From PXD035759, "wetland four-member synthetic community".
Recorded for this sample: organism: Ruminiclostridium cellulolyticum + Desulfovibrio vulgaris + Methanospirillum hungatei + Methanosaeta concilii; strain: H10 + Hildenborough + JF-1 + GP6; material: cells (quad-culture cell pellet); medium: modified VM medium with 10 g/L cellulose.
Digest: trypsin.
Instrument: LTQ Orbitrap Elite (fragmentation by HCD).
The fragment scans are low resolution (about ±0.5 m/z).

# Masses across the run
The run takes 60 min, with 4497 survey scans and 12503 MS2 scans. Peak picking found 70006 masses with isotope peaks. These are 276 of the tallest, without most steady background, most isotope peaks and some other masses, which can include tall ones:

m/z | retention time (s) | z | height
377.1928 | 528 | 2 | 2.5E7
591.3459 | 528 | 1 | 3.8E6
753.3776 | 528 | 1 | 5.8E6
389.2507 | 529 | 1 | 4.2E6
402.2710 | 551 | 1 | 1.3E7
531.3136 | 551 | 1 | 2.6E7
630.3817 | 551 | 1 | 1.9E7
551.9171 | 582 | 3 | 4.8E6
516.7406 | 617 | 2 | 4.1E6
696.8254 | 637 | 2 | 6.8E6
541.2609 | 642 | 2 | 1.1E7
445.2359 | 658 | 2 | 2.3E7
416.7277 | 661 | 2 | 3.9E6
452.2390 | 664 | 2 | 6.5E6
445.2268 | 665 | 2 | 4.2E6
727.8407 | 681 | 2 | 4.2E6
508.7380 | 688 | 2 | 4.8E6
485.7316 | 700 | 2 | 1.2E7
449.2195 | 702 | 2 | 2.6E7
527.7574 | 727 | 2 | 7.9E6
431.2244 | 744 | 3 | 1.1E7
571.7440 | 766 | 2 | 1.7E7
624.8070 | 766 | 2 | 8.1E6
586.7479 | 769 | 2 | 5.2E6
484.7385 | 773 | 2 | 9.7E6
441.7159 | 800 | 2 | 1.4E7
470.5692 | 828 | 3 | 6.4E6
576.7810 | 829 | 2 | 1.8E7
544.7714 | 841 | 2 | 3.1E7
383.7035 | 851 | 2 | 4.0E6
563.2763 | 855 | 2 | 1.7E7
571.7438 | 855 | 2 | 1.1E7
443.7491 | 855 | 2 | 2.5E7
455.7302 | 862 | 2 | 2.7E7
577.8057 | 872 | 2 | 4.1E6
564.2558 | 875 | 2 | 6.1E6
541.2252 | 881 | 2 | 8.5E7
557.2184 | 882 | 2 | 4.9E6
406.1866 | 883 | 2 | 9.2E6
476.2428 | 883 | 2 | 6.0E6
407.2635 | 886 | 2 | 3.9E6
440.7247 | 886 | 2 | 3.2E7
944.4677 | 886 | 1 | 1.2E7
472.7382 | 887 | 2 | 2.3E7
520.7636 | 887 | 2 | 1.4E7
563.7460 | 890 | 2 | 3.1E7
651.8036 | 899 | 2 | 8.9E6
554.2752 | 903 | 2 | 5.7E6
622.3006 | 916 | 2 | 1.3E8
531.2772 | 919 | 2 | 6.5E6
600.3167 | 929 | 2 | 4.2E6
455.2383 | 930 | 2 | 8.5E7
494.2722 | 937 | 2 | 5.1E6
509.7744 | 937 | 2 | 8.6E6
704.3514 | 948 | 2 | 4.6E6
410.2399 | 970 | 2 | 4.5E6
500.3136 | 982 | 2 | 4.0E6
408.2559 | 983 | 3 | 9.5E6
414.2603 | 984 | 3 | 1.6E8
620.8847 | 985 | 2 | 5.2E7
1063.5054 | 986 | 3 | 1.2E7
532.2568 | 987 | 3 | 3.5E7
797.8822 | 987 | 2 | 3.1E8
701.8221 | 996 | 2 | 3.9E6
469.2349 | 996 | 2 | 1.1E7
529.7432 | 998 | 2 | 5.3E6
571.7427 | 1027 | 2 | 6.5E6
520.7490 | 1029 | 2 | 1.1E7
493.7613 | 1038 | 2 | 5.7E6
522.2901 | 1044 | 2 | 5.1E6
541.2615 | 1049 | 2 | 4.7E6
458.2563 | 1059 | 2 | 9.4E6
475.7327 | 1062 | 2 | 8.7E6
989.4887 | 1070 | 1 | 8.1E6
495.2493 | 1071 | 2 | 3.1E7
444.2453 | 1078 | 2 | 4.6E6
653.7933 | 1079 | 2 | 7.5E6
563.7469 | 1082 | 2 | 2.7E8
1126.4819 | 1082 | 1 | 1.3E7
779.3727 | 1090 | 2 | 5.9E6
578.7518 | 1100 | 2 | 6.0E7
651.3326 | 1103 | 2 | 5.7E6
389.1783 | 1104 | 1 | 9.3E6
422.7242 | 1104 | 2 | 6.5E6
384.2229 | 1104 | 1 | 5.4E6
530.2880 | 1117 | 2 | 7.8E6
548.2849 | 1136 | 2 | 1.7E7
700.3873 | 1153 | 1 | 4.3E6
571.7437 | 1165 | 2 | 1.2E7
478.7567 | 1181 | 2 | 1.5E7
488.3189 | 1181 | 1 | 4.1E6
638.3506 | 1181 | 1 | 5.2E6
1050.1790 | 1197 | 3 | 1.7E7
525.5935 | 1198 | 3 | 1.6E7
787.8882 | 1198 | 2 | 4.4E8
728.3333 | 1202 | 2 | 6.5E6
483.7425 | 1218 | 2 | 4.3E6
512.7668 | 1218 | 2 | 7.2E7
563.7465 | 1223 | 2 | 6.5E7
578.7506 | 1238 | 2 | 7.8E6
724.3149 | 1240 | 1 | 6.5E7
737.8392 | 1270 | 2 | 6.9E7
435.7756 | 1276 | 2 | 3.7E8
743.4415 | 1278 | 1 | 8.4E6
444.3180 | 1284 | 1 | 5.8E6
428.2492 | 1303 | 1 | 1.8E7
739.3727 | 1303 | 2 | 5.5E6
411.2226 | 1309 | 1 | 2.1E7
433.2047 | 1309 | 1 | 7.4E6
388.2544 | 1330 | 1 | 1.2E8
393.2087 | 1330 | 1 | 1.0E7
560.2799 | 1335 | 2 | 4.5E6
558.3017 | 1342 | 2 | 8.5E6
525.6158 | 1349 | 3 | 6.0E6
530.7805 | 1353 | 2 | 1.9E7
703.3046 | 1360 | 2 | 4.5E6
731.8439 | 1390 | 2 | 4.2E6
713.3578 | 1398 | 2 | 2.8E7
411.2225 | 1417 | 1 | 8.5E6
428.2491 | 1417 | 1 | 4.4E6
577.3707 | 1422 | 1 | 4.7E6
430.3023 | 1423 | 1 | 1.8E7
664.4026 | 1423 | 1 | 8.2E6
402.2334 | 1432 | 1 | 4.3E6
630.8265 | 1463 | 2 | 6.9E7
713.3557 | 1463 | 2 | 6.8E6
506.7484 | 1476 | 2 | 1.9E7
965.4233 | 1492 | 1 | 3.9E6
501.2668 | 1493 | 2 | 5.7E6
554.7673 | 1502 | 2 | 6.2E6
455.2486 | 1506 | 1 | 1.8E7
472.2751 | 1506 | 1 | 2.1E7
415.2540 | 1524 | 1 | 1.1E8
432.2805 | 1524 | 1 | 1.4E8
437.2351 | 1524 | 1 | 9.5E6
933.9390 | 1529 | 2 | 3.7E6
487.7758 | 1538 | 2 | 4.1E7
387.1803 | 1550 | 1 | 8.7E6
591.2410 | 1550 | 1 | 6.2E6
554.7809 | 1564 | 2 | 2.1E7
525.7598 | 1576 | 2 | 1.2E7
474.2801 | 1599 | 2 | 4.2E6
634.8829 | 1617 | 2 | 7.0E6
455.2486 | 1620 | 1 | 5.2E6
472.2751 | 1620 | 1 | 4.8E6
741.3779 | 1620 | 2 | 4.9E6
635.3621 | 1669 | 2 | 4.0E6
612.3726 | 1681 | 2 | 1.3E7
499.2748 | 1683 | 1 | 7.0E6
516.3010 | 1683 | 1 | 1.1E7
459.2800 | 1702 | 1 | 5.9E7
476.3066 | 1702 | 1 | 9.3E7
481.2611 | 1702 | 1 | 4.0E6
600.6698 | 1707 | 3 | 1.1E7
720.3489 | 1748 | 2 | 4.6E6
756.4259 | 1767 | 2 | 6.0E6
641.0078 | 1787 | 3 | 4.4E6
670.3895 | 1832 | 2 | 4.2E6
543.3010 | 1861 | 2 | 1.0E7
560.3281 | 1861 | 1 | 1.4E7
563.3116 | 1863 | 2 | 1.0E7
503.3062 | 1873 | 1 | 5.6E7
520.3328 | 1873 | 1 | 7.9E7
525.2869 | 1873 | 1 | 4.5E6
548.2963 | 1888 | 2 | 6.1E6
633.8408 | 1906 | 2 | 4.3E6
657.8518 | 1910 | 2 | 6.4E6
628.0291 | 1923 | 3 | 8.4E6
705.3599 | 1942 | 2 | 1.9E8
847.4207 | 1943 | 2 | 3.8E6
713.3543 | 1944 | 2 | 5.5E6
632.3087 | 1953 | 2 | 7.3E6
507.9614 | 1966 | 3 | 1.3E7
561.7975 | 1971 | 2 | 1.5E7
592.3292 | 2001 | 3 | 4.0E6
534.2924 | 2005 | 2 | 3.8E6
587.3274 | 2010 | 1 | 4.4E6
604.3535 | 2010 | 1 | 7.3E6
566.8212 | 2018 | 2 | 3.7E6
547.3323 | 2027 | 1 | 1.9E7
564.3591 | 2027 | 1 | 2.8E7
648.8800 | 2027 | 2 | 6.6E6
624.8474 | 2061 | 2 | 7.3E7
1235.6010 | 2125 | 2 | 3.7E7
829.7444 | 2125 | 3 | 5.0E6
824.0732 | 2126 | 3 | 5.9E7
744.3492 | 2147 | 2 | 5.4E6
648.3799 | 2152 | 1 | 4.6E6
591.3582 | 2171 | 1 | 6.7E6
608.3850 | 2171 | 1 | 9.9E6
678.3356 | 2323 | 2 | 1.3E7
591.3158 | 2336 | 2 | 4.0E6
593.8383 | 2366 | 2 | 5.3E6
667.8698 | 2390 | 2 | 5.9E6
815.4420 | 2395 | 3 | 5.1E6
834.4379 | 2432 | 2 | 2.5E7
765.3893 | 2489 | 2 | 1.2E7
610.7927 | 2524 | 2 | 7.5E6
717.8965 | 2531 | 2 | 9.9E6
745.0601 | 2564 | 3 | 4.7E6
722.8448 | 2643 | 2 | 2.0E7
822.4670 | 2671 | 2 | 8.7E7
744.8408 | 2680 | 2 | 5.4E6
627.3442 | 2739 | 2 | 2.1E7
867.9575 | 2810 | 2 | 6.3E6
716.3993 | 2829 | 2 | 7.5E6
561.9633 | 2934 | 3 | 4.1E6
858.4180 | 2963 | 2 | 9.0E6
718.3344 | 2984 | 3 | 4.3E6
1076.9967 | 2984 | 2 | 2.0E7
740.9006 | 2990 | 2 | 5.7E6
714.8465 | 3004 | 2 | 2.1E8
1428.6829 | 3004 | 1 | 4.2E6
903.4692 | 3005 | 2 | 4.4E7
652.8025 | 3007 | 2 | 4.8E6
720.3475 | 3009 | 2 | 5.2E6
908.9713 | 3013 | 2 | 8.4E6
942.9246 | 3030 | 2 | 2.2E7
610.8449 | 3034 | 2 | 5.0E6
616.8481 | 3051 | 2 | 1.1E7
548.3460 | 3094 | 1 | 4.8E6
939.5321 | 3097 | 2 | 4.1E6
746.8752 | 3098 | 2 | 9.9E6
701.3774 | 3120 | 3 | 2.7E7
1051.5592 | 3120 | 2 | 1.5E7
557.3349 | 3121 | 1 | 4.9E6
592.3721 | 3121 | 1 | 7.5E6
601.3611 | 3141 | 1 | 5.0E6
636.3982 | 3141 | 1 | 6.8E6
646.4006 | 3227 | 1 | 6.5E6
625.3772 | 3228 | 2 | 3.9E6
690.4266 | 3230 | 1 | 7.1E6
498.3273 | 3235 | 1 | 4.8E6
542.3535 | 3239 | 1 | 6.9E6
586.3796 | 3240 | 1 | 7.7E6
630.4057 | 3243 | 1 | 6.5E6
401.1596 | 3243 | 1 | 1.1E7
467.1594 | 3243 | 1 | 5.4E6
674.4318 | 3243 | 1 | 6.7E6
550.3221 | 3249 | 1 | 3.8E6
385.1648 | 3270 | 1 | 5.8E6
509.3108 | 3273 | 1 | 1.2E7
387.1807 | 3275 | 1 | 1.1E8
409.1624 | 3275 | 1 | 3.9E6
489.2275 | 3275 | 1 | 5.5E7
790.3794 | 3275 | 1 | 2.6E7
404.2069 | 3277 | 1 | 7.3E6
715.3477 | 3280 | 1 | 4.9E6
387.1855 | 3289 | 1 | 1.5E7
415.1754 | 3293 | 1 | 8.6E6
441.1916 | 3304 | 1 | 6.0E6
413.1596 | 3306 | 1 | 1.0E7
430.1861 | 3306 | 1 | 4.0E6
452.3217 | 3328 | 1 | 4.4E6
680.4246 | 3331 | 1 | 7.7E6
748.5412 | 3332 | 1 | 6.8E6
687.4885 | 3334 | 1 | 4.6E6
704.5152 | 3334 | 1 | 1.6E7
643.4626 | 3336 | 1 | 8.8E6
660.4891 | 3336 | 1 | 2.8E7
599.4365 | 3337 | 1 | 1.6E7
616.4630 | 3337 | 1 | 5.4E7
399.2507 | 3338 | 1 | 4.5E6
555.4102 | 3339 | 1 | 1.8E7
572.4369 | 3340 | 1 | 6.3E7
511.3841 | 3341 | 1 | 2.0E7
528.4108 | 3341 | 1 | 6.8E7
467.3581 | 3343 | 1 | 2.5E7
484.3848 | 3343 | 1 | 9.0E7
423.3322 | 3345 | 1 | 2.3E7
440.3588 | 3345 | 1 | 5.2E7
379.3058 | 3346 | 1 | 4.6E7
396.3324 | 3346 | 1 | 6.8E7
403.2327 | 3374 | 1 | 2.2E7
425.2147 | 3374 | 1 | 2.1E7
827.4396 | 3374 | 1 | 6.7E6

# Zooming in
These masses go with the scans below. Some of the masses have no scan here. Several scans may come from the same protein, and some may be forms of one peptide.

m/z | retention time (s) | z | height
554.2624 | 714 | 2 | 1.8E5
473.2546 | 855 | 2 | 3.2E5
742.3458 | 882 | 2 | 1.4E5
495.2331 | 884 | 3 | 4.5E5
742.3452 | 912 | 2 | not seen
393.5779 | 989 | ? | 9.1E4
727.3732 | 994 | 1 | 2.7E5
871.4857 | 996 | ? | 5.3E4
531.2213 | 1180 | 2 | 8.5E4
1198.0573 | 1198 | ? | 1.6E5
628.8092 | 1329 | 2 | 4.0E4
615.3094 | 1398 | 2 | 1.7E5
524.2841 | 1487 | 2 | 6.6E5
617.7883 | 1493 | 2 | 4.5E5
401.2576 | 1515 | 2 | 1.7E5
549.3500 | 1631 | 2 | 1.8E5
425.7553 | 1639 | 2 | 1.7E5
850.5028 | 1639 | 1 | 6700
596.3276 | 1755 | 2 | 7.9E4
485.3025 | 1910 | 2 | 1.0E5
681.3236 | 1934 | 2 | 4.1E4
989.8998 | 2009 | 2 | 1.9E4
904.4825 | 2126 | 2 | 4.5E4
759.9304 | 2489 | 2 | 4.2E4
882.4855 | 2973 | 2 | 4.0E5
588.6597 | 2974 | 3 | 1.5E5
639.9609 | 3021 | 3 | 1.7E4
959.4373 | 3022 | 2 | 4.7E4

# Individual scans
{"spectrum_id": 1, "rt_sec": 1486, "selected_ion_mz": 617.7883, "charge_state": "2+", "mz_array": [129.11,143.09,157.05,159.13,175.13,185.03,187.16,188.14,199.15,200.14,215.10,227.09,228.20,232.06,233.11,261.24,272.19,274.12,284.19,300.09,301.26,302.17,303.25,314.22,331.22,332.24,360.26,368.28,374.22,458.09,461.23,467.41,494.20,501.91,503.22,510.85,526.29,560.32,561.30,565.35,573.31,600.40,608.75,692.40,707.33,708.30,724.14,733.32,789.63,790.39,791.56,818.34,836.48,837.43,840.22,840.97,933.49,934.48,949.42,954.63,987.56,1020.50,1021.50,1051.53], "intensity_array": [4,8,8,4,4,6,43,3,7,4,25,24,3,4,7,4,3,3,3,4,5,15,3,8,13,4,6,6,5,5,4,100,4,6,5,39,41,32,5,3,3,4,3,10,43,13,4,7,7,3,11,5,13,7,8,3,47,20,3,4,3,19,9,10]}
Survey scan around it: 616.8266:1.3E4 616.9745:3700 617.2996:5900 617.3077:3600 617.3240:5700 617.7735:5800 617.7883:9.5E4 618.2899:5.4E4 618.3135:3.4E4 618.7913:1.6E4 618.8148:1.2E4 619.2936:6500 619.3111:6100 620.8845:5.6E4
Peak assignments: 175.13 [y1], 187.16 [a2], 215.10 [b2], 232.06 [y2], 274.12 [a3], 284.19 [b3-H2O], 302.17 [b3], 314.22 [y3-NH3], 331.22 [y3], 467.41 [y9^2], 503.22 [y5], 510.85 [y10^2], 560.32 [y6], 561.30 [y6 M+1], 707.33 [y7], 708.30 [y7 M+1], 818.34 [y8-H2O], 836.48 [y8], 837.43 [y8 M+1], 933.49 [y9], 934.48 [y9 M+1], 1020.50 [y10], 1021.50 [y10 M+1]
Assignment: DVSPEFGGDVGR, probability 99%

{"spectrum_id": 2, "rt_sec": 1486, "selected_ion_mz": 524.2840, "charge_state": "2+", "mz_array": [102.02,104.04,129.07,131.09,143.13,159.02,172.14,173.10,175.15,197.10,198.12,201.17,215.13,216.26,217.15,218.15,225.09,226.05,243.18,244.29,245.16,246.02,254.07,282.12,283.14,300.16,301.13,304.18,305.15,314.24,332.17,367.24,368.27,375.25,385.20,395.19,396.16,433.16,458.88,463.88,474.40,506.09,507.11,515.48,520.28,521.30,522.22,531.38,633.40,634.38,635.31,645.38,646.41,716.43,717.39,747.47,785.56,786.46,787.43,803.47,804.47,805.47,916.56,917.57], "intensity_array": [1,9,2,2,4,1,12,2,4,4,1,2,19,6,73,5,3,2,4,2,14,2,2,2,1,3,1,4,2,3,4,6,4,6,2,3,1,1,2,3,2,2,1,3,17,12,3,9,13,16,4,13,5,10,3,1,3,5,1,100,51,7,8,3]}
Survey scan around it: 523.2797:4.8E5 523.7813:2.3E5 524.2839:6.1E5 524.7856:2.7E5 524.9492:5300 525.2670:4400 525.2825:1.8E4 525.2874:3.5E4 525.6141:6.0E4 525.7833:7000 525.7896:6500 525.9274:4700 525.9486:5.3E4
Peak assignments: 175.15 [y1], 217.15 [a2], 245.16 [b2], 304.18 [a3], 332.17 [b3], 385.20 [b4-H2O], 458.88 [y9^2], 515.48 [precursor-H2O^2], 531.38 [y5], 645.38 [y6], 646.41 [y6 M+1], 716.43 [y7], 717.39 [y7 M+1], 786.46 [y8-NH3], 787.43 [y8-NH3 M+1], 803.47 [y8], 804.47 [y8 M+1], 916.56 [y9], 917.57 [y9 M+1]
Assignment: MISANGVSLR, probability 99%

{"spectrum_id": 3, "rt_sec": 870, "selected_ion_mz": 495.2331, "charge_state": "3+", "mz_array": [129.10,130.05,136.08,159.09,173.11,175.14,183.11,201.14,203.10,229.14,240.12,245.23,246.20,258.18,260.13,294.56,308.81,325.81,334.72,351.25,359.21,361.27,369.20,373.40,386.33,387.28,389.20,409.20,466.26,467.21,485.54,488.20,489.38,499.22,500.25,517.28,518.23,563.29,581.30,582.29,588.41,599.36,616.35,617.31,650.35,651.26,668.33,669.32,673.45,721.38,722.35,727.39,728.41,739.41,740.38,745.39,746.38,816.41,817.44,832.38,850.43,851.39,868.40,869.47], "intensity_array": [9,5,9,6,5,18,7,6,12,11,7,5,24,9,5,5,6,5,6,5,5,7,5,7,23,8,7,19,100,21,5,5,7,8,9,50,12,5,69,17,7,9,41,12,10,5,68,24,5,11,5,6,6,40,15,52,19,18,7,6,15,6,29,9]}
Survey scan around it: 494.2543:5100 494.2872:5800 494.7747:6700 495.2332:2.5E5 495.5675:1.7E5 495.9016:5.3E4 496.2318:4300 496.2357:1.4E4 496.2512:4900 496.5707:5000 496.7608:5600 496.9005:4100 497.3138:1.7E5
Peak assignments: 136.08 [immonium Y], 175.14 [y1], 229.14 [y2-NH3], 240.12 [b2-H2O], 246.20 [y2], 258.18 [b2], 308.81 [b5^2], 334.72 [y6^2], 369.20 [b3-NH3], 373.40 [b6^2], 386.33 [b3], 387.28 [b3 M+1], 409.20 [y3], 466.26 [y4], 467.21 [y4 M+1], 499.22 [b4-H2O], 500.25 [b4-NH3], 517.28 [b4], 518.23 [b4 M+1], 563.29 [y5-H2O], 581.30 [y5], 582.29 [y5 M+1], 599.36 [b5-NH3], 616.35 [b5], 617.31 [b5 M+1], 650.35 [y6-H2O], 668.33 [y6], 669.32 [y6 M+1], 721.38 [y7-H2O], 727.39 [b6-H2O], 739.41 [y7], 740.38 [y7 M+1], 745.39 [b6], 746.38 [b6 M+1], 816.41 [b7], 817.44 [b7 M+1], 850.43 [y8-H2O], 868.40 [y8], 869.47 [y8 M+1]
Assignment: KEQMVEASDGYAR, probability 99%

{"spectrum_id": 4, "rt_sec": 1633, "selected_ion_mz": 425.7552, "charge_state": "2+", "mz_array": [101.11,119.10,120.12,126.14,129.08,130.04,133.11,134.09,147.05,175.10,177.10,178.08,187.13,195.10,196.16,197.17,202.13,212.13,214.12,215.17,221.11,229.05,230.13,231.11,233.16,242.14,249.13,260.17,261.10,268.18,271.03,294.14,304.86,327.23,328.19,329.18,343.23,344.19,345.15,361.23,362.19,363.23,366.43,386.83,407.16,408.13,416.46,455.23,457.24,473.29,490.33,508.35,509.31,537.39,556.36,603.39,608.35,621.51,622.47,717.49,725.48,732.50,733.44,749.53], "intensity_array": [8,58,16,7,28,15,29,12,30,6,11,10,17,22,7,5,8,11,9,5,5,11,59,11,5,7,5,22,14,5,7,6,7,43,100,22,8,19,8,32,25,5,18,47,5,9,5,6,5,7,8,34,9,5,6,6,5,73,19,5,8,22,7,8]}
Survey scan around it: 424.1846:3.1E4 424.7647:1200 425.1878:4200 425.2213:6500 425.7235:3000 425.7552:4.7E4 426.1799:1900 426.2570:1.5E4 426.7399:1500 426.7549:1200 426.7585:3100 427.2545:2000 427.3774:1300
Peak assignments: 120.12 [immonium F], 129.08 [y1-H2O], 147.05 [y1], 202.13 [a2], 212.13 [b2-H2O], 230.13 [b2], 242.14 [y2-H2O], 260.17 [y2], 344.19 [y3-NH3], 361.23 [y3], 473.29 [b4-NH3], 508.35 [y4], 509.31 [y4 M+1], 603.39 [y5-H2O], 621.51 [y5], 622.47 [y5 M+1], 749.53 [y6]
Assignment: TQIFTLK, probability 99%

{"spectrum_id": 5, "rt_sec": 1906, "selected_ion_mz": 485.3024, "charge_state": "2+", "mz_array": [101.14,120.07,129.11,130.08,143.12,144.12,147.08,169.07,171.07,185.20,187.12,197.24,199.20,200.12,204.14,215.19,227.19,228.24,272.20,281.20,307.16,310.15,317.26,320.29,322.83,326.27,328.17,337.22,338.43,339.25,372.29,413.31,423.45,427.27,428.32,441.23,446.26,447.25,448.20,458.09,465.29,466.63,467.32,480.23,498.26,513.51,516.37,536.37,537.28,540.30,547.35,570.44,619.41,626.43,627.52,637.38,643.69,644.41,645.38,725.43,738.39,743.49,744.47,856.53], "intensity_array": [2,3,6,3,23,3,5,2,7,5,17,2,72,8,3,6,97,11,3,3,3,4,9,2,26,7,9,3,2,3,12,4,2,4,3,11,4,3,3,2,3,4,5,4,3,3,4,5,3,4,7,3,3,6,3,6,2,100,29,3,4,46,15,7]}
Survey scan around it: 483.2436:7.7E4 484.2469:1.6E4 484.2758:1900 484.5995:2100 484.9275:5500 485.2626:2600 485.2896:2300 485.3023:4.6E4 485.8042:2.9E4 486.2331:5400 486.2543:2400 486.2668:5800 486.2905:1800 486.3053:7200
Peak assignments: 129.11 [y1-H2O], 147.08 [y1], 187.12 [y2-NH3], 199.20 [a2], 204.14 [y2], 227.19 [b2], 317.26 [y3], 322.83 [y6^2], 326.27 [b3], 372.29 [y7^2], 423.45 [b4], 446.26 [y4], 547.35 [y5], 626.43 [y6-H2O], 627.52 [y6-H2O M+1], 644.41 [y6], 645.38 [y6 M+1], 725.43 [y7-H2O], 743.49 [y7], 744.47 [y7 M+1], 856.53 [y8]
Assignment: LLVPTELGK, probability 99%

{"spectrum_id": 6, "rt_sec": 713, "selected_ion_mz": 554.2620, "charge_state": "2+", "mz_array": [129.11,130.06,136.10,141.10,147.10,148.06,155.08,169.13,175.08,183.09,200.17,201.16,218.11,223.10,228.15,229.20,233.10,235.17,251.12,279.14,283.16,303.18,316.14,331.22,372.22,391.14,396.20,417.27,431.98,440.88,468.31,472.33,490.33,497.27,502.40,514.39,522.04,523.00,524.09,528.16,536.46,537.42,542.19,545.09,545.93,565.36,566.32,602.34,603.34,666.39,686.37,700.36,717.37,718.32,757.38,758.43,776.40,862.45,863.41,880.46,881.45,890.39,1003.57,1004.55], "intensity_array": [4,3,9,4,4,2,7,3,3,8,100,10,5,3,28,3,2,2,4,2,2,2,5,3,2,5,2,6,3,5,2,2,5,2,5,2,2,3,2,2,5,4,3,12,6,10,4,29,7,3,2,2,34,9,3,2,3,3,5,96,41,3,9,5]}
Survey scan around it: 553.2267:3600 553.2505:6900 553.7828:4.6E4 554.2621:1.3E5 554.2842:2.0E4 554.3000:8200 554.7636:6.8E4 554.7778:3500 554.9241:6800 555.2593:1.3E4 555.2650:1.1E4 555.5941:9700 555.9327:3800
Peak assignments: 136.10 [immonium Y], 175.08 [y1], 200.17 [a2], 228.15 [b2], 303.18 [y2], 391.14 [b3], 417.27 [y3], 497.27 [y8^2], 602.34 [y5], 603.34 [y5 M+1], 700.36 [y6-NH3], 717.37 [y6], 718.32 [y6 M+1], 862.45 [y7-H2O], 863.41 [y7-NH3], 880.46 [y7], 881.45 [y7 M+1]
Assignment: NIYDGQNQR, probability 99%

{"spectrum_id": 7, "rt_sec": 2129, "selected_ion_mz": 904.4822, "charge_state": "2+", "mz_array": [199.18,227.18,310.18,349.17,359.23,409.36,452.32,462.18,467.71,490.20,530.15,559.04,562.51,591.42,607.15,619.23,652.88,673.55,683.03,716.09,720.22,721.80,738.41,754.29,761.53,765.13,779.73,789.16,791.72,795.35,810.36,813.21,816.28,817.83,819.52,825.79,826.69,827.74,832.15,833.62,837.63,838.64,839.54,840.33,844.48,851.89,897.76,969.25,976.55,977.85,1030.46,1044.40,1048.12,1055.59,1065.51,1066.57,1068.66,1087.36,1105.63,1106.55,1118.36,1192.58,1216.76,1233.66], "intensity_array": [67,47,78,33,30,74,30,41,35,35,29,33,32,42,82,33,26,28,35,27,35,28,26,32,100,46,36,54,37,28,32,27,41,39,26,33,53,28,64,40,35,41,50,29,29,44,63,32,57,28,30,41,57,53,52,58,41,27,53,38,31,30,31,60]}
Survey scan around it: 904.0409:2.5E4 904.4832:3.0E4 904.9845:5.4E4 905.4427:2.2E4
Peak assignments: 199.18 [a2], 227.18 [b2], 310.18 [y2], 409.36 [y3], 761.53 [y7], 844.48 [y8-H2O], 976.55 [y9], 1105.63 [y10], 1106.55 [y10 M+1], 1233.66 [y11]
Assignment: LIAGGYQENTPAAIVYK, probability 90%

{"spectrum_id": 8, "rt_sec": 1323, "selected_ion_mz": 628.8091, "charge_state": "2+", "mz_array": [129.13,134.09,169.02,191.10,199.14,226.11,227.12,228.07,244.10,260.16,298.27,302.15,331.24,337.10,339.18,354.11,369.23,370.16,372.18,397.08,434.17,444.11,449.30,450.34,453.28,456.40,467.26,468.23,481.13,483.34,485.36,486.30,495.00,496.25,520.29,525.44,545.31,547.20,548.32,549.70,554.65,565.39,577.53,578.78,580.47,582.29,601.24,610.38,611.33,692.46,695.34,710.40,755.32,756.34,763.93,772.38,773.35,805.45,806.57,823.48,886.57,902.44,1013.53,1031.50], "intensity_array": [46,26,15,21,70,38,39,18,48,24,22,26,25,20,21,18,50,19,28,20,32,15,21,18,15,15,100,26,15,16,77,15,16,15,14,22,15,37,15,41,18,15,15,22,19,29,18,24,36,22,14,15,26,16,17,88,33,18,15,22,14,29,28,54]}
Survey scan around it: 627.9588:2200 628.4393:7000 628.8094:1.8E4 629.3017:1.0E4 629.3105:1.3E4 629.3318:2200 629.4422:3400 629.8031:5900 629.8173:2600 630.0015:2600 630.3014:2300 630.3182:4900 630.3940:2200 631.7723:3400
Peak assignments: 134.09 [y1], 191.10 [y2], 226.11 [b2-H2O], 227.12 [b2-NH3], 244.10 [b2], 302.15 [y3-H2O], 354.11 [b3-H2O], 372.18 [b3], 434.17 [y4], 467.26 [b4-H2O], 485.36 [b4], 486.30 [b4 M+1], 547.20 [y5], 548.32 [y5 M+1], 565.39 [b5-NH3], 582.29 [b5], 692.46 [b6-H2O], 710.40 [b6], 755.32 [y7-NH3], 756.34 [y7-NH3 M+1], 772.38 [y7], 773.35 [y7 M+1], 805.45 [b7-H2O], 823.48 [b7], 1013.53 [y9]
Assignment: ENKLPQLNEGD, probability 99%

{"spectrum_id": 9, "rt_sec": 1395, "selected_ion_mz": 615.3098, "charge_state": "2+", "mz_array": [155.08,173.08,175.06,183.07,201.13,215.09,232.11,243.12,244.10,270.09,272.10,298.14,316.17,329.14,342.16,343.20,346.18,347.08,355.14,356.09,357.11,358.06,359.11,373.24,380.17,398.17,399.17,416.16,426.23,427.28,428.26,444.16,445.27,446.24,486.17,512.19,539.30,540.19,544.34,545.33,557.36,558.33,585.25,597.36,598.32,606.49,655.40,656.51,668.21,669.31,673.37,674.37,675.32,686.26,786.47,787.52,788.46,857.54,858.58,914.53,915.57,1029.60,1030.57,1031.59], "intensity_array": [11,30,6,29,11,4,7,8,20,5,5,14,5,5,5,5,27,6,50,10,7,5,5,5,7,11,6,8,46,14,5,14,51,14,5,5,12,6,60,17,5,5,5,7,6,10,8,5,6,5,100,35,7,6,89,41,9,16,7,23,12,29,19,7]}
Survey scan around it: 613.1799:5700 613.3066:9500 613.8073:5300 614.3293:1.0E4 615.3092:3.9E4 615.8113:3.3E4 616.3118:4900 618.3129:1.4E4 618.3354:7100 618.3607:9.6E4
Peak assignments: 173.08 [a2], 175.06 [y1], 183.07 [b2-H2O], 201.13 [b2], 215.09 [y2-NH3], 232.11 [y2], 298.14 [b3-H2O], 316.17 [b3], 329.14 [y3-NH3], 346.18 [y3], 355.14 [b4-H2O], 356.09 [b4-H2O M+1], 373.24 [b4], 416.16 [a5], 426.23 [b5-H2O], 444.16 [b5], 445.27 [y4], 446.24 [y4 M+1], 539.30 [b6-H2O], 544.34 [y5], 545.33 [y5 M+1], 557.36 [b6], 606.49 [precursor-H2O^2], 655.40 [y6-H2O], 668.21 [b7-H2O], 673.37 [y6], 674.37 [y6 M+1], 686.26 [b7], 786.47 [y7], 787.52 [y7 M+1], 857.54 [y8], 858.58 [y8 M+1], 914.53 [y9], 915.57 [y9 M+1], 1029.60 [y10], 1030.57 [y10 M+1]
Assignment: EADGALEVVNGR, probability 99%

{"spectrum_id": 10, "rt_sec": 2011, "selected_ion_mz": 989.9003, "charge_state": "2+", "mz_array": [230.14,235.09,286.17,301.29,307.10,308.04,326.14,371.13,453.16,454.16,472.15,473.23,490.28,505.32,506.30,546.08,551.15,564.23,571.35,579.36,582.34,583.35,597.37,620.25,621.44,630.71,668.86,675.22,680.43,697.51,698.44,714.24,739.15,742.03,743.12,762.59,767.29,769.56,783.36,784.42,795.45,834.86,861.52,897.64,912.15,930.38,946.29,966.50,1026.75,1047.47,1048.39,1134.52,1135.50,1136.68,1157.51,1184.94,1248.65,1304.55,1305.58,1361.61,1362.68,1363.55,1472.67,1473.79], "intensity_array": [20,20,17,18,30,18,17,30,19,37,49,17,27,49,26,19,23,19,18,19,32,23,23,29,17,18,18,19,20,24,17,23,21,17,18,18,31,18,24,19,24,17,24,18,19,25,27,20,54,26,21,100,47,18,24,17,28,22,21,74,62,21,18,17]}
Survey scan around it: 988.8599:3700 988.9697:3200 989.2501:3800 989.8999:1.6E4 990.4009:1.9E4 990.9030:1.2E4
Peak assignments: 371.13 [b4-H2O], 472.15 [b5-H2O], 473.23 [b5-H2O M+1], 490.28 [b5], 505.32 [y4], 620.25 [y5], 675.22 [b7], 714.24 [b8-H2O], 783.36 [y6], 946.29 [y7], 1047.47 [y8], 1048.39 [y8 M+1], 1134.52 [y9], 1135.50 [y9 M+1], 1304.55 [y11], 1305.58 [y11 M+1], 1361.61 [y12], 1362.68 [y12 M+1], 1472.67 [y13-NH3], 1473.79 [y13-NH3 M+1]
Assignment: EGSDTQGGISTYYDHYAD, probability 99%

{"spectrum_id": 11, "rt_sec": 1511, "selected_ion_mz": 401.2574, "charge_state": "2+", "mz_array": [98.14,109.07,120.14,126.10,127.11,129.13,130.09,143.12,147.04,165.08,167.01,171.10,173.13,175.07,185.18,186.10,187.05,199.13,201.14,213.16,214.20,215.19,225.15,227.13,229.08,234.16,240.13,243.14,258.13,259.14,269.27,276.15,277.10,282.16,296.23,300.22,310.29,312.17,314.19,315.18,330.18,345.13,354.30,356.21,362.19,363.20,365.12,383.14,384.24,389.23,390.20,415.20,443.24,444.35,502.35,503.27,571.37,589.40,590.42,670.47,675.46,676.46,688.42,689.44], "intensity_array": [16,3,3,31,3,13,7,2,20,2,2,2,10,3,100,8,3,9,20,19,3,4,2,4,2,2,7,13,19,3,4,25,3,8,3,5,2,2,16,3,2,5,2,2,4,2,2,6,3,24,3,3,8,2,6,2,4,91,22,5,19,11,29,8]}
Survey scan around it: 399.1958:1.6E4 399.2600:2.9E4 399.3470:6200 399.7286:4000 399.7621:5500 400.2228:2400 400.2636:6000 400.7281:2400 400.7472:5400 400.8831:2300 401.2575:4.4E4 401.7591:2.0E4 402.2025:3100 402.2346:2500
Peak assignments: 129.13 [y1-H2O], 147.04 [y1], 185.18 [a2], 213.16 [b2], 258.13 [y2-H2O], 276.15 [y2], 282.16 [b3-H2O], 300.22 [b3], 389.23 [y3], 390.20 [y3 M+1], 502.35 [y4], 503.27 [y4 M+1], 571.37 [y5-H2O], 589.40 [y5], 590.42 [y5 M+1], 670.47 [y6-H2O], 688.42 [y6], 689.44 [y6 M+1]
Assignment: LVSLLEK, probability 99%

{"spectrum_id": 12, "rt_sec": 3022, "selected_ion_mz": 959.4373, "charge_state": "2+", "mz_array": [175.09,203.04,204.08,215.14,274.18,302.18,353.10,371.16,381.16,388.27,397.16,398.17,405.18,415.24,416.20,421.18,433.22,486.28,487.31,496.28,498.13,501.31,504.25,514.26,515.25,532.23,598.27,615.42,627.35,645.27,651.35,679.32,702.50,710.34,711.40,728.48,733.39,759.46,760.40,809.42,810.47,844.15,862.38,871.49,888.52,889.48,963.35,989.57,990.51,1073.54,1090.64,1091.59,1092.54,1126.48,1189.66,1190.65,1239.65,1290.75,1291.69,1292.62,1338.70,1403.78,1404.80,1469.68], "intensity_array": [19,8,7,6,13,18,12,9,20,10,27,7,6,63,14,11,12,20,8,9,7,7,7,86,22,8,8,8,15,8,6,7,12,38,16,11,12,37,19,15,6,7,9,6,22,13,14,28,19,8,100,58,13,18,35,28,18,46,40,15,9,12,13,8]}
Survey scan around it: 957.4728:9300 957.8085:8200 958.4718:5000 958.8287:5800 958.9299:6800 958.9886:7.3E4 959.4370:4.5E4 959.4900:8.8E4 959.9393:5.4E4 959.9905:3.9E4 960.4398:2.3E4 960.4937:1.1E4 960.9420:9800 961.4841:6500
Peak assignments: 274.18 [a3], 302.18 [b3], 421.18 [a4], 651.35 [a6], 679.32 [b6], 733.39 [y7], 862.38 [y8], 963.35 [y9], 1126.48 [y10], 1239.65 [y11], 1338.70 [y12], 1469.68 [y13]
Assignment: FPGFMVLYTEGNDNEGK, probability 90%

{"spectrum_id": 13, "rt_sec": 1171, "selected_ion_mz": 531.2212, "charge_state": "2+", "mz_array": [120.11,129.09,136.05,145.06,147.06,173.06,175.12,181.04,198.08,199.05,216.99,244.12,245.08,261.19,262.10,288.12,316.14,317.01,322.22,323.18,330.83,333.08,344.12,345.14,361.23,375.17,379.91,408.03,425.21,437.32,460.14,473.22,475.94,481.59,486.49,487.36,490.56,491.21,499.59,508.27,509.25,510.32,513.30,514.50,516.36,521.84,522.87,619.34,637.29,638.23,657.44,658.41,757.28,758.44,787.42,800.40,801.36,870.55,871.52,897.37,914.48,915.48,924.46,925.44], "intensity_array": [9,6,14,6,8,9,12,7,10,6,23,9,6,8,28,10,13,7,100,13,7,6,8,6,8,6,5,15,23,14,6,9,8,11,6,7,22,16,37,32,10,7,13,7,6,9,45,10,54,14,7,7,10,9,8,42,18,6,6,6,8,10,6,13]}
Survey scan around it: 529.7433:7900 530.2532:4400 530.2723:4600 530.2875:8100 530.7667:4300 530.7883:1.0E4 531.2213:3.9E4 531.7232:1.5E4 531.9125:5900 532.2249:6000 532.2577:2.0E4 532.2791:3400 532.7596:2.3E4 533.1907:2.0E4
Peak assignments: 136.05 [immonium Y], 175.12 [y1], 244.12 [b2-H2O], 262.10 [b2], 322.22 [y2], 425.21 [b3], 437.32 [y3], 491.21 [y4-NH3], 508.27 [y4], 509.25 [y4 M+1], 619.34 [y5-H2O], 637.29 [y5], 638.23 [y5 M+1], 800.40 [y6], 801.36 [y6 M+1], 897.37 [y7-NH3], 914.48 [y7]
Assignment: M[Oxidation]NYEADFR, probability 99%

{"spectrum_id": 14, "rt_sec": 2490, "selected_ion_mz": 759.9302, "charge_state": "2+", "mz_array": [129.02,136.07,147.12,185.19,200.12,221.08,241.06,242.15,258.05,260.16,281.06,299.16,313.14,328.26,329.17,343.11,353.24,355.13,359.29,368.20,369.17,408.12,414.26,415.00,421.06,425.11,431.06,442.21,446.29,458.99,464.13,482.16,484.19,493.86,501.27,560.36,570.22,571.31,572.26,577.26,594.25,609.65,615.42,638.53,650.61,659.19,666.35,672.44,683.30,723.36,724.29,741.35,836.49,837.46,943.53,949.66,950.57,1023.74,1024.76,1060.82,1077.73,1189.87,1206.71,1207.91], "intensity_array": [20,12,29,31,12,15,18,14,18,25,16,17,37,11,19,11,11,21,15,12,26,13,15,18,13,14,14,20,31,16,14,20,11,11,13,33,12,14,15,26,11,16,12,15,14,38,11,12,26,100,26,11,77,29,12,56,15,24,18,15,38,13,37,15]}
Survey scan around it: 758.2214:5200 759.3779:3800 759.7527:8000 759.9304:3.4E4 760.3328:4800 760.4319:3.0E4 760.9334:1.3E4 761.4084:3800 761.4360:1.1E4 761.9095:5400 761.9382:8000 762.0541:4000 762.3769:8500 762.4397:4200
Peak assignments: 129.02 [y1-H2O], 136.07 [immonium Y], 147.12 [y1], 185.19 [b2], 260.16 [y2], 313.14 [b3], 359.29 [y3], 414.26 [a4], 442.21 [b4], 446.29 [y4], 560.36 [y5], 570.22 [b5], 666.35 [b6-NH3], 683.30 [b6], 723.36 [y6], 724.29 [y6 M+1], 836.49 [y7], 837.46 [y7 M+1], 949.66 [y8], 950.57 [y8 M+1], 1077.73 [y9], 1206.71 [y10]
Assignment: LAQEQLIYNSVLK, probability 99%

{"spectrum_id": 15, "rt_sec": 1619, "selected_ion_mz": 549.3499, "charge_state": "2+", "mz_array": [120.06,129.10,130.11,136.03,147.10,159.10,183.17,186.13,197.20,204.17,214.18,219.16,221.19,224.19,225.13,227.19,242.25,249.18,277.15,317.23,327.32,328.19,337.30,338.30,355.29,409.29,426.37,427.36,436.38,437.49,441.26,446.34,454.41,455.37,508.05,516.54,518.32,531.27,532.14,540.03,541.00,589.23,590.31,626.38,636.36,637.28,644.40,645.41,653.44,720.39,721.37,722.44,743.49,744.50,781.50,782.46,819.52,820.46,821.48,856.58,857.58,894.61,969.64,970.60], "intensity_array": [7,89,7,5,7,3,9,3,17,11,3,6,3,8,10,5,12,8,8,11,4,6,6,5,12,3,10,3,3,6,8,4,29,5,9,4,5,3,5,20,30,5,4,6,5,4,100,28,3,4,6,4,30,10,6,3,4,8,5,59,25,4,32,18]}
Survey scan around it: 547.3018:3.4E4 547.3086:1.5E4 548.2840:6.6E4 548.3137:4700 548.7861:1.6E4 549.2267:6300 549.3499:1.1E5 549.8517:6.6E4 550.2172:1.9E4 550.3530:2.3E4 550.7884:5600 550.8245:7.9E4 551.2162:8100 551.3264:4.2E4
Against scan 5, this peptide measures about 128.10 Da heavier. Recurring here: that scan's y1, y2, y3, y4, y6, y7 and y8. Moved by the same mass: scan 5's b2 to 355.29 (b3 here), b3 to 454.41 (b4 here).
Peak assignments: 129.10 [y1-H2O], 147.10 [y1], 186.13 [y2-H2O], 204.17 [y2], 214.18 [a2], 224.19 [b2-H2O], 225.13 [b2-NH3], 242.25 [b2], 317.23 [y3], 327.32 [a3], 337.30 [b3-H2O], 355.29 [b3], 426.37 [a4], 436.38 [b4-H2O], 437.49 [b4-NH3], 446.34 [y4], 454.41 [b4], 455.37 [b4 M+1], 626.38 [y6-H2O], 644.40 [y6], 645.41 [y6 M+1], 743.49 [y7], 744.50 [y7 M+1], 781.50 [b7], 782.46 [b7 M+1], 856.58 [y8], 857.58 [y8 M+1], 894.61 [b8], 969.64 [y9], 970.60 [y9 M+1]
Assignment: KLLVPTELGK, probability 99%

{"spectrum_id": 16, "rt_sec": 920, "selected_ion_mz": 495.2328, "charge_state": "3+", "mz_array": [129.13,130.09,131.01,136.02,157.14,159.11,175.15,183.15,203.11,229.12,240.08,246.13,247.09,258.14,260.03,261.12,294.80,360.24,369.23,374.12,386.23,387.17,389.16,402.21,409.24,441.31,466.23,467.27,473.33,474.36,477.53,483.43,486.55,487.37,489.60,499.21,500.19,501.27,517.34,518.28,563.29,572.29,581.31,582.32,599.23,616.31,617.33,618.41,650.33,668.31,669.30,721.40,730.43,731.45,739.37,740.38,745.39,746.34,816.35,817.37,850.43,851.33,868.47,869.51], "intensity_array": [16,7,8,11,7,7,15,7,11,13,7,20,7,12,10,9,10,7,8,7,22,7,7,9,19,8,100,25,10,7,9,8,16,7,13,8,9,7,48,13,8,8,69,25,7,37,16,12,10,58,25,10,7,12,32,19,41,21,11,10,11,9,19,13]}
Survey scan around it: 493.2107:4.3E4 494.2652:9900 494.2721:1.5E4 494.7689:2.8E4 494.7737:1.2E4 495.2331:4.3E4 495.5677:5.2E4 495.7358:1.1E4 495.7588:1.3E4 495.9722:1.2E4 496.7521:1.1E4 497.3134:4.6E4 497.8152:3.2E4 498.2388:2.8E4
The same precursor as scan 3. Recurring here: that scan's y1, y2, y3, y4, y5, y6, y7 and y8.
Peak assignments: 136.02 [immonium Y], 157.14 [y1-H2O], 175.15 [y1], 229.12 [y2-NH3], 240.08 [b2-H2O], 246.13 [y2], 258.14 [b2], 369.23 [b3-NH3], 386.23 [b3], 387.17 [b3 M+1], 409.24 [y3], 466.23 [y4], 467.27 [y4 M+1], 489.60 [precursor-H2O^3], 499.21 [b4-H2O], 517.34 [b4], 518.28 [b4 M+1], 563.29 [y5-H2O], 581.31 [y5], 582.32 [y5 M+1], 599.23 [b5-NH3], 616.31 [b5], 617.33 [b5 M+1], 650.33 [y6-H2O], 668.31 [y6], 669.30 [y6 M+1], 721.40 [y7-H2O], 739.37 [y7], 740.38 [y7 M+1], 745.39 [b6], 746.34 [b6 M+1], 816.35 [b7], 850.43 [y8-H2O], 868.47 [y8], 869.51 [y8 M+1]
Assignment: KEQMVEASDGYAR, probability 99%

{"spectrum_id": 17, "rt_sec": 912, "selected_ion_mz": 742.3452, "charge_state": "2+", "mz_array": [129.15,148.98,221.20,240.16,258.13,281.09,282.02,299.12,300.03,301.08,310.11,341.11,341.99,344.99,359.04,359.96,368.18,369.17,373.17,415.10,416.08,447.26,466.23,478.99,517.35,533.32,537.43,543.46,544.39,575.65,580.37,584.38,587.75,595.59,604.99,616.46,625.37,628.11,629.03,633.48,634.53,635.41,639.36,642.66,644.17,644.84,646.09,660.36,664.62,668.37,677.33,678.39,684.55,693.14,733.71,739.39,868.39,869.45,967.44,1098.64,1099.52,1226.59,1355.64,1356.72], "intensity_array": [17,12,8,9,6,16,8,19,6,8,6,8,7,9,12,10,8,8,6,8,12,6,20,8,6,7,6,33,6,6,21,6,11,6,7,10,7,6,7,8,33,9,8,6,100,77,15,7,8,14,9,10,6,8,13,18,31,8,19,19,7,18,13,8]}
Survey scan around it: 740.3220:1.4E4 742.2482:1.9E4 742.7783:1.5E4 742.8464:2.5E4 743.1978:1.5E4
The same neutral mass as scan 16, in a different charge state and at about the same time. Shared peaks include scan 16's b2, b4, b5, y4, y6, y7 and y8.
Peak assignments: 240.16 [b2-H2O], 258.13 [b2], 368.18 [b3-H2O], 466.23 [y4], 517.35 [b4], 604.99 [y11-H2O^2], 616.46 [b5], 668.37 [y6], 678.39 [y12^2], 733.71 [precursor-H2O^2], 739.39 [y7], 868.39 [y8], 869.45 [y8 M+1], 967.44 [y9], 1098.64 [y10], 1099.52 [y10 M+1], 1226.59 [y11], 1355.64 [y12], 1356.72 [y12 M+1]
Assignment: KEQMVEASDGYAR, probability 99%

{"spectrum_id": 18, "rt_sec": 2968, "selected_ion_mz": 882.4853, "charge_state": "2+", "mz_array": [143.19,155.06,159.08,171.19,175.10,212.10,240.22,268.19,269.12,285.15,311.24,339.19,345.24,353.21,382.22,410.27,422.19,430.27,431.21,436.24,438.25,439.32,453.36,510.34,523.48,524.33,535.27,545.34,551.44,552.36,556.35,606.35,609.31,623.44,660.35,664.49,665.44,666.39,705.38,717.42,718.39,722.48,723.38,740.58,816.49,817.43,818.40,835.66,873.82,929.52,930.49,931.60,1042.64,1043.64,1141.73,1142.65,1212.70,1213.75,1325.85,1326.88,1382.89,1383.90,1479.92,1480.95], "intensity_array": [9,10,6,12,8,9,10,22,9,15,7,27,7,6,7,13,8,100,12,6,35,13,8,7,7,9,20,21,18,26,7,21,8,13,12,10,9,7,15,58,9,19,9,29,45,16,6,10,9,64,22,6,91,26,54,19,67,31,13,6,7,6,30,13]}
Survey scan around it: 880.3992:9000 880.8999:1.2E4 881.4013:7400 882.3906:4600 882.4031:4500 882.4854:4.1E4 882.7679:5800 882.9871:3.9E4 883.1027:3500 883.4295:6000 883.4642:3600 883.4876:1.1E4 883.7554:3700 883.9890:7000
Peak assignments: 143.19 [a2], 171.19 [b2], 175.10 [y1], 268.19 [b3-NH3], 285.15 [b3], 382.22 [b4], 422.19 [b5-NH3], 430.27 [y4], 431.21 [y4 M+1], 439.32 [b5], 524.33 [a6], 535.27 [b6-NH3], 545.34 [y5], 552.36 [b6], 606.35 [b7-NH3], 623.44 [b7], 660.35 [y6], 705.38 [b8-NH3], 717.42 [y7], 718.39 [y7 M+1], 722.48 [b8], 723.38 [b8 M+1], 740.58 [y15^2], 816.49 [y8], 817.43 [y8 M+1], 835.66 [b9], 873.82 [precursor-H2O^2], 929.52 [y9], 930.49 [y9 M+1], 1042.64 [y10], 1043.64 [y10 M+1], 1141.73 [y11], 1142.65 [y11 M+1], 1212.70 [y12], 1213.75 [y12 M+1], 1325.85 [y13], 1326.88 [y13 M+1], 1382.89 [y14], 1383.90 [y14 M+1], 1479.92 [y15], 1480.95 [y15 M+1]
Assignment: GINPGLAVIIVGDDPASR, probability 99%

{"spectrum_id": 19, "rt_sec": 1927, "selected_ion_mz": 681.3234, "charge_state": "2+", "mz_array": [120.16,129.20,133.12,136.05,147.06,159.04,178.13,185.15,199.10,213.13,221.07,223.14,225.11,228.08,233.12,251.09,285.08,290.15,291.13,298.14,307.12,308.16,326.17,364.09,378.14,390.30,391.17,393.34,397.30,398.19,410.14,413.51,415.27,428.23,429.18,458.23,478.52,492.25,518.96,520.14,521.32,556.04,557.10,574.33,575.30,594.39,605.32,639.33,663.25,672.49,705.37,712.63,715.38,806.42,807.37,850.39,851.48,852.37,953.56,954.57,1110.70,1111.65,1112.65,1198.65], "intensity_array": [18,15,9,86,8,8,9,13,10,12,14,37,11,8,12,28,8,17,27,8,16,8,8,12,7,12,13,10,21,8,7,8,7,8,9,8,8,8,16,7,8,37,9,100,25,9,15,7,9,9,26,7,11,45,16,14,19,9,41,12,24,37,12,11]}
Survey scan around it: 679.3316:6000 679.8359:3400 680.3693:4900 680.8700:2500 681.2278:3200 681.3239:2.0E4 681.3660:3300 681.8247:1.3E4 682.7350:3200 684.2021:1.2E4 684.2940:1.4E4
Peak assignments: 120.16 [immonium F], 129.20 [y1-H2O], 147.06 [y1], 223.14 [a2], 233.12 [b2-H2O], 251.09 [b2], 290.15 [b3-H2O], 291.13 [y3], 308.16 [b3], 390.30 [y4], 391.17 [b4-H2O], 518.96 [y10-H2O^2], 556.04 [y11^2 or b5], 574.33 [y6], 575.30 [y6 M+1], 639.33 [b6-H2O], 672.49 [precursor-H2O^2], 705.37 [y7], 806.42 [y8], 807.37 [y8 M+1], 953.56 [y9], 954.57 [y9 M+1], 1111.65 [y11], 1112.65 [y11 M+1], 1198.65 [y12]
Assignment: YSGTFTMPSVSGK, probability 99%

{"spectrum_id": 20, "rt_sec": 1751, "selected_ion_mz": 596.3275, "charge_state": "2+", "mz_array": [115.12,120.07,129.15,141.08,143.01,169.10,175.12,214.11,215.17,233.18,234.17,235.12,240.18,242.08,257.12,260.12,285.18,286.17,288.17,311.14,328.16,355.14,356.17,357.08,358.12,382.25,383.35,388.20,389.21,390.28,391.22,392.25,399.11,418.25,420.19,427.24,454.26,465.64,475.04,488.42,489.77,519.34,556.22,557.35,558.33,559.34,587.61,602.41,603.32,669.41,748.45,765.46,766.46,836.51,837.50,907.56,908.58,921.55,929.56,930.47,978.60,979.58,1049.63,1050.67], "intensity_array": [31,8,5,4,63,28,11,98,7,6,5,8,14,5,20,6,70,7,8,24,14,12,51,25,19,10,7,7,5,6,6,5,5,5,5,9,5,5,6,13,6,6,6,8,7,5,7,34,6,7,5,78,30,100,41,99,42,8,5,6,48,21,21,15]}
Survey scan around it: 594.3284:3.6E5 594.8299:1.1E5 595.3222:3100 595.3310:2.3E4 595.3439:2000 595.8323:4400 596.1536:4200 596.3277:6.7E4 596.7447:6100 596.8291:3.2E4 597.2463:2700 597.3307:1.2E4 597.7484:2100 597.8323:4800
Peak assignments: 115.12 [a2], 143.01 [b2], 175.12 [y1], 214.11 [b3], 257.12 [a4], 285.18 [b4], 288.17 [y2], 328.16 [a5], 356.17 [b5], 427.24 [b6], 454.26 [y8^2], 488.42 [y4], 489.77 [y9^2], 602.41 [y5], 603.32 [y5 M+1], 748.45 [y6-NH3], 765.46 [y6], 766.46 [y6 M+1], 836.51 [y7], 837.50 [y7 M+1], 907.56 [y8], 908.58 [y8 M+1], 978.60 [y9], 979.58 [y9 M+1], 1049.63 [y10], 1050.67 [y10 M+1]
Assignment: AAAAAAYNSLLR, probability 99%

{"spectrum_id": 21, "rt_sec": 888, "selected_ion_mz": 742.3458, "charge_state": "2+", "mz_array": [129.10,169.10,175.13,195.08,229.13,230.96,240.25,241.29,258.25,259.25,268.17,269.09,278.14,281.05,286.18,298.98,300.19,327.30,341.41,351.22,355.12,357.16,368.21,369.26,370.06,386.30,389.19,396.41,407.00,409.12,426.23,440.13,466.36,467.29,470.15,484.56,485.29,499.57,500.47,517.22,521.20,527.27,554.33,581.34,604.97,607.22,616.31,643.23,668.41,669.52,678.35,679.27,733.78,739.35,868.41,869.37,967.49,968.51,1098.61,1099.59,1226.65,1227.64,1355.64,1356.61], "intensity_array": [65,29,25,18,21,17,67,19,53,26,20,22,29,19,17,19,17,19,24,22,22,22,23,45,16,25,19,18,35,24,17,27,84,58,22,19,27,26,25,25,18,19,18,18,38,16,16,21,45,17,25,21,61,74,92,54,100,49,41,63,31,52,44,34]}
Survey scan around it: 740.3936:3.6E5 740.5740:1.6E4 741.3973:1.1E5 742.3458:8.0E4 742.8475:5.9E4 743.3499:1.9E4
The same neutral mass as scan 3, in a different charge state and at about the same time. The peaks in common include scan 3's b4, b5, y1, y4, y5, y6, y7 and y8.
Peak assignments: 175.13 [y1], 229.13 [y2-NH3], 240.25 [b2-H2O], 258.25 [b2], 368.21 [b3-H2O], 369.26 [b3-NH3], 370.06 [b3-NH3 M+1], 386.30 [b3], 466.36 [y4], 484.56 [y9^2], 517.22 [b4], 581.34 [y5], 616.31 [b5], 668.41 [y6], 669.52 [y6 M+1], 678.35 [y12^2], 733.78 [precursor-H2O^2], 739.35 [y7], 868.41 [y8], 869.37 [y8 M+1], 967.49 [y9], 968.51 [y9 M+1], 1098.61 [y10], 1226.65 [y11], 1355.64 [y12], 1356.61 [y12 M+1]
Assignment: KEQMVEASDGYAR, probability 99%

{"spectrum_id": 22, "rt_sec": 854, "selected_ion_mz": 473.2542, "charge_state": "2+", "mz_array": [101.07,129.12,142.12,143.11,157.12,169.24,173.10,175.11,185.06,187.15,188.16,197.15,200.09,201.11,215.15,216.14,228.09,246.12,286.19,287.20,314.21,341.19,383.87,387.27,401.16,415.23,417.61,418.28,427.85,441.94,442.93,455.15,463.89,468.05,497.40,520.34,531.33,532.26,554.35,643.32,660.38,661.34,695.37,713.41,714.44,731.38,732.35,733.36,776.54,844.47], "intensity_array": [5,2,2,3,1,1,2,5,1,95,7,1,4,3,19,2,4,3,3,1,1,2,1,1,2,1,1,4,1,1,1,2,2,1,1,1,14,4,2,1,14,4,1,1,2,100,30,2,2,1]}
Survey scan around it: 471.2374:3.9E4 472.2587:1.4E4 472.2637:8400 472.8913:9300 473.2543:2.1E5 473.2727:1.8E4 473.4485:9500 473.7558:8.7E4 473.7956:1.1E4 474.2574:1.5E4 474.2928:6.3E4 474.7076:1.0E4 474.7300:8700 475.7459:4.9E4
Peak assignments: 175.11 [y1], 187.15 [a2], 215.15 [b2], 418.28 [y3], 531.33 [y4], 532.26 [y4 M+1], 660.38 [y5], 661.34 [y5 M+1], 731.38 [y6], 732.35 [y6 M+1]
Assignment: TIAEINER, probability 99%

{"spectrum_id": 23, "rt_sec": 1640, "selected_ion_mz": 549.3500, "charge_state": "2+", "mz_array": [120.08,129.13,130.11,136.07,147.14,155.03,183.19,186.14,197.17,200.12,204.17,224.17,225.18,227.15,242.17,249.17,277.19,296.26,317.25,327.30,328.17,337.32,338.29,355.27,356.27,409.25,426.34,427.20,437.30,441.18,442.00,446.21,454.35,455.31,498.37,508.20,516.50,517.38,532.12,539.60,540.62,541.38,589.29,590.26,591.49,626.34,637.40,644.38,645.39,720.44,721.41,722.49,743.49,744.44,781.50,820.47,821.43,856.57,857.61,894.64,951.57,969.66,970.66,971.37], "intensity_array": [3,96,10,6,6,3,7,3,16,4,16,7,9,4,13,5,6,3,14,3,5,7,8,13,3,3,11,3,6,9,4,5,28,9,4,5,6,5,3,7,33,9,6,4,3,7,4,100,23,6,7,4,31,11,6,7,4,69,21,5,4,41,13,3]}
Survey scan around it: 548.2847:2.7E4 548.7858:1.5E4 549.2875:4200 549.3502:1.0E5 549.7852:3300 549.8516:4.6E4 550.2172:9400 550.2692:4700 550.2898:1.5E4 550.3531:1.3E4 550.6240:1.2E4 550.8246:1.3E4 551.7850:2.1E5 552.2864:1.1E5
The same precursor as scan 15 and at about the same time. Shared peaks include scan 15's y1, y2, y3, y4, y6, y7, y8 and y9.
Peak assignments: 129.13 [y1-H2O], 147.14 [y1], 186.14 [y2-H2O], 204.17 [y2], 224.17 [b2-H2O], 225.18 [b2-NH3], 242.17 [b2], 317.25 [y3], 327.30 [a3], 337.32 [b3-H2O], 338.29 [b3-NH3], 355.27 [b3], 356.27 [b3 M+1], 426.34 [a4], 437.30 [b4-NH3], 446.21 [y4], 454.35 [b4], 455.31 [b4 M+1], 540.62 [precursor-H2O^2], 626.34 [y6-H2O], 644.38 [y6], 645.39 [y6 M+1], 743.49 [y7], 744.44 [y7 M+1], 781.50 [b7], 856.57 [y8], 857.61 [y8 M+1], 894.64 [b8], 969.66 [y9], 970.66 [y9 M+1]
Assignment: KLLVPTELGK, probability 99%

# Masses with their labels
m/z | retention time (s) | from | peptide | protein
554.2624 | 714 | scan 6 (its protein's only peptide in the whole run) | NIYDGQNQR | ROK family protein (B8I4M8) (rests on one peptide)
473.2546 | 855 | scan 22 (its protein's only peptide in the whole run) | TIAEINER | Homocysteine biosynthesis enzyme sulfur-incorporation domain-containing protein (Q727B7) (rests on one peptide)
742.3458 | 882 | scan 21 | KEQMVEASDGYAR | rplI
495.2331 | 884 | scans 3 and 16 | KEQMVEASDGYAR | rplI
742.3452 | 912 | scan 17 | KEQMVEASDGYAR | rplI
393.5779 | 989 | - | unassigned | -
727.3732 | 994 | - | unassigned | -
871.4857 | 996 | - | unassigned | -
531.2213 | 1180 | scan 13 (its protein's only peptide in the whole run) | M[Oxidation]NYEADFR | Alpha/beta hydrolase fold-3 domain protein (B8I465) (rests on one peptide)
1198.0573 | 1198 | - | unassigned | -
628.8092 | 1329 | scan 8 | ENKLPQLNEGD | topA
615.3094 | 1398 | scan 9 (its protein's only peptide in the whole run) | EADGALEVVNGR | Amino acid ABC transporter, periplasmic amino acid-binding protein (Q72DG3) (rests on one peptide)
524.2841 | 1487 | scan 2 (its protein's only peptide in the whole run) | MISANGVSLR | ABC transporter related (B8I1C3) (rests on one peptide)
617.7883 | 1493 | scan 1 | DVSPEFGGDVGR | S-layer domain protein (B8I3V0)
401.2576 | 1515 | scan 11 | LVSLLEK | S-layer domain protein (B8I3V0)
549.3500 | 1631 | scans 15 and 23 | KLLVPTELGK | topA
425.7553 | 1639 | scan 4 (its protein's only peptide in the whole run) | TQIFTLK | Protein tyrosine phosphatase (B8I565) (rests on one peptide)
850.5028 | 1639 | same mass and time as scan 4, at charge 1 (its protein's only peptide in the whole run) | TQIFTLK | Protein tyrosine phosphatase (B8I565) (rests on one peptide)
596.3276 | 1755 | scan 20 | AAAAAAYNSLLR | Phage protein D (B8I234)
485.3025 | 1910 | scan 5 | LLVPTELGK | topA
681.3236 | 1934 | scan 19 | YSGTFTMPSVSGK | MurNAc-LAA domain-containing protein (B8I4Q9)
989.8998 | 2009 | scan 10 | EGSDTQGGISTYYDHYAD | MurNAc-LAA domain-containing protein (B8I4Q9)
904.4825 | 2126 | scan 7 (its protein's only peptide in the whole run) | LIAGGYQENTPAAIVYK | Precorrin-4 C11-methyltransferase (B8I0Q3) (rests on one peptide)
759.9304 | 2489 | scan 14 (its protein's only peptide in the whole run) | LAQEQLIYNSVLK | Flagellar hook-associated protein FlgL, putative (Q72EP9) (rests on one peptide)
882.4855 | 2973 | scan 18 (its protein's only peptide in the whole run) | GINPGLAVIIVGDDPASR | folD (rests on one peptide)
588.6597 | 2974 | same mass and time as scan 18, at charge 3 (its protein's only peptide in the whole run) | GINPGLAVIIVGDDPASR | folD (rests on one peptide)
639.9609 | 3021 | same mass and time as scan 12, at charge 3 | FPGFMVLYTEGNDNEGK | topA
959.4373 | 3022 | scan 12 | FPGFMVLYTEGNDNEGK | topA

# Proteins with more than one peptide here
- Scans 1 and 11: 2 peptides of S-layer domain protein (Ccel_0039, B8I3V0). These scans cover residues 166-177 and 209-215 of its 337 residues.
- Scans 5, 8, 12, 15 and 23: 4 peptides of DNA topoisomerase 1 (topA, B8I3Q9). These scans cover residues 413-429, 438-448 and 506-515 of its 706 residues.
- Scans 10 and 19: 2 peptides of MurNAc-LAA domain-containing protein (Ccel_2221, B8I4Q9). These scans cover residues 294-311 and 583-595 of its 997 residues.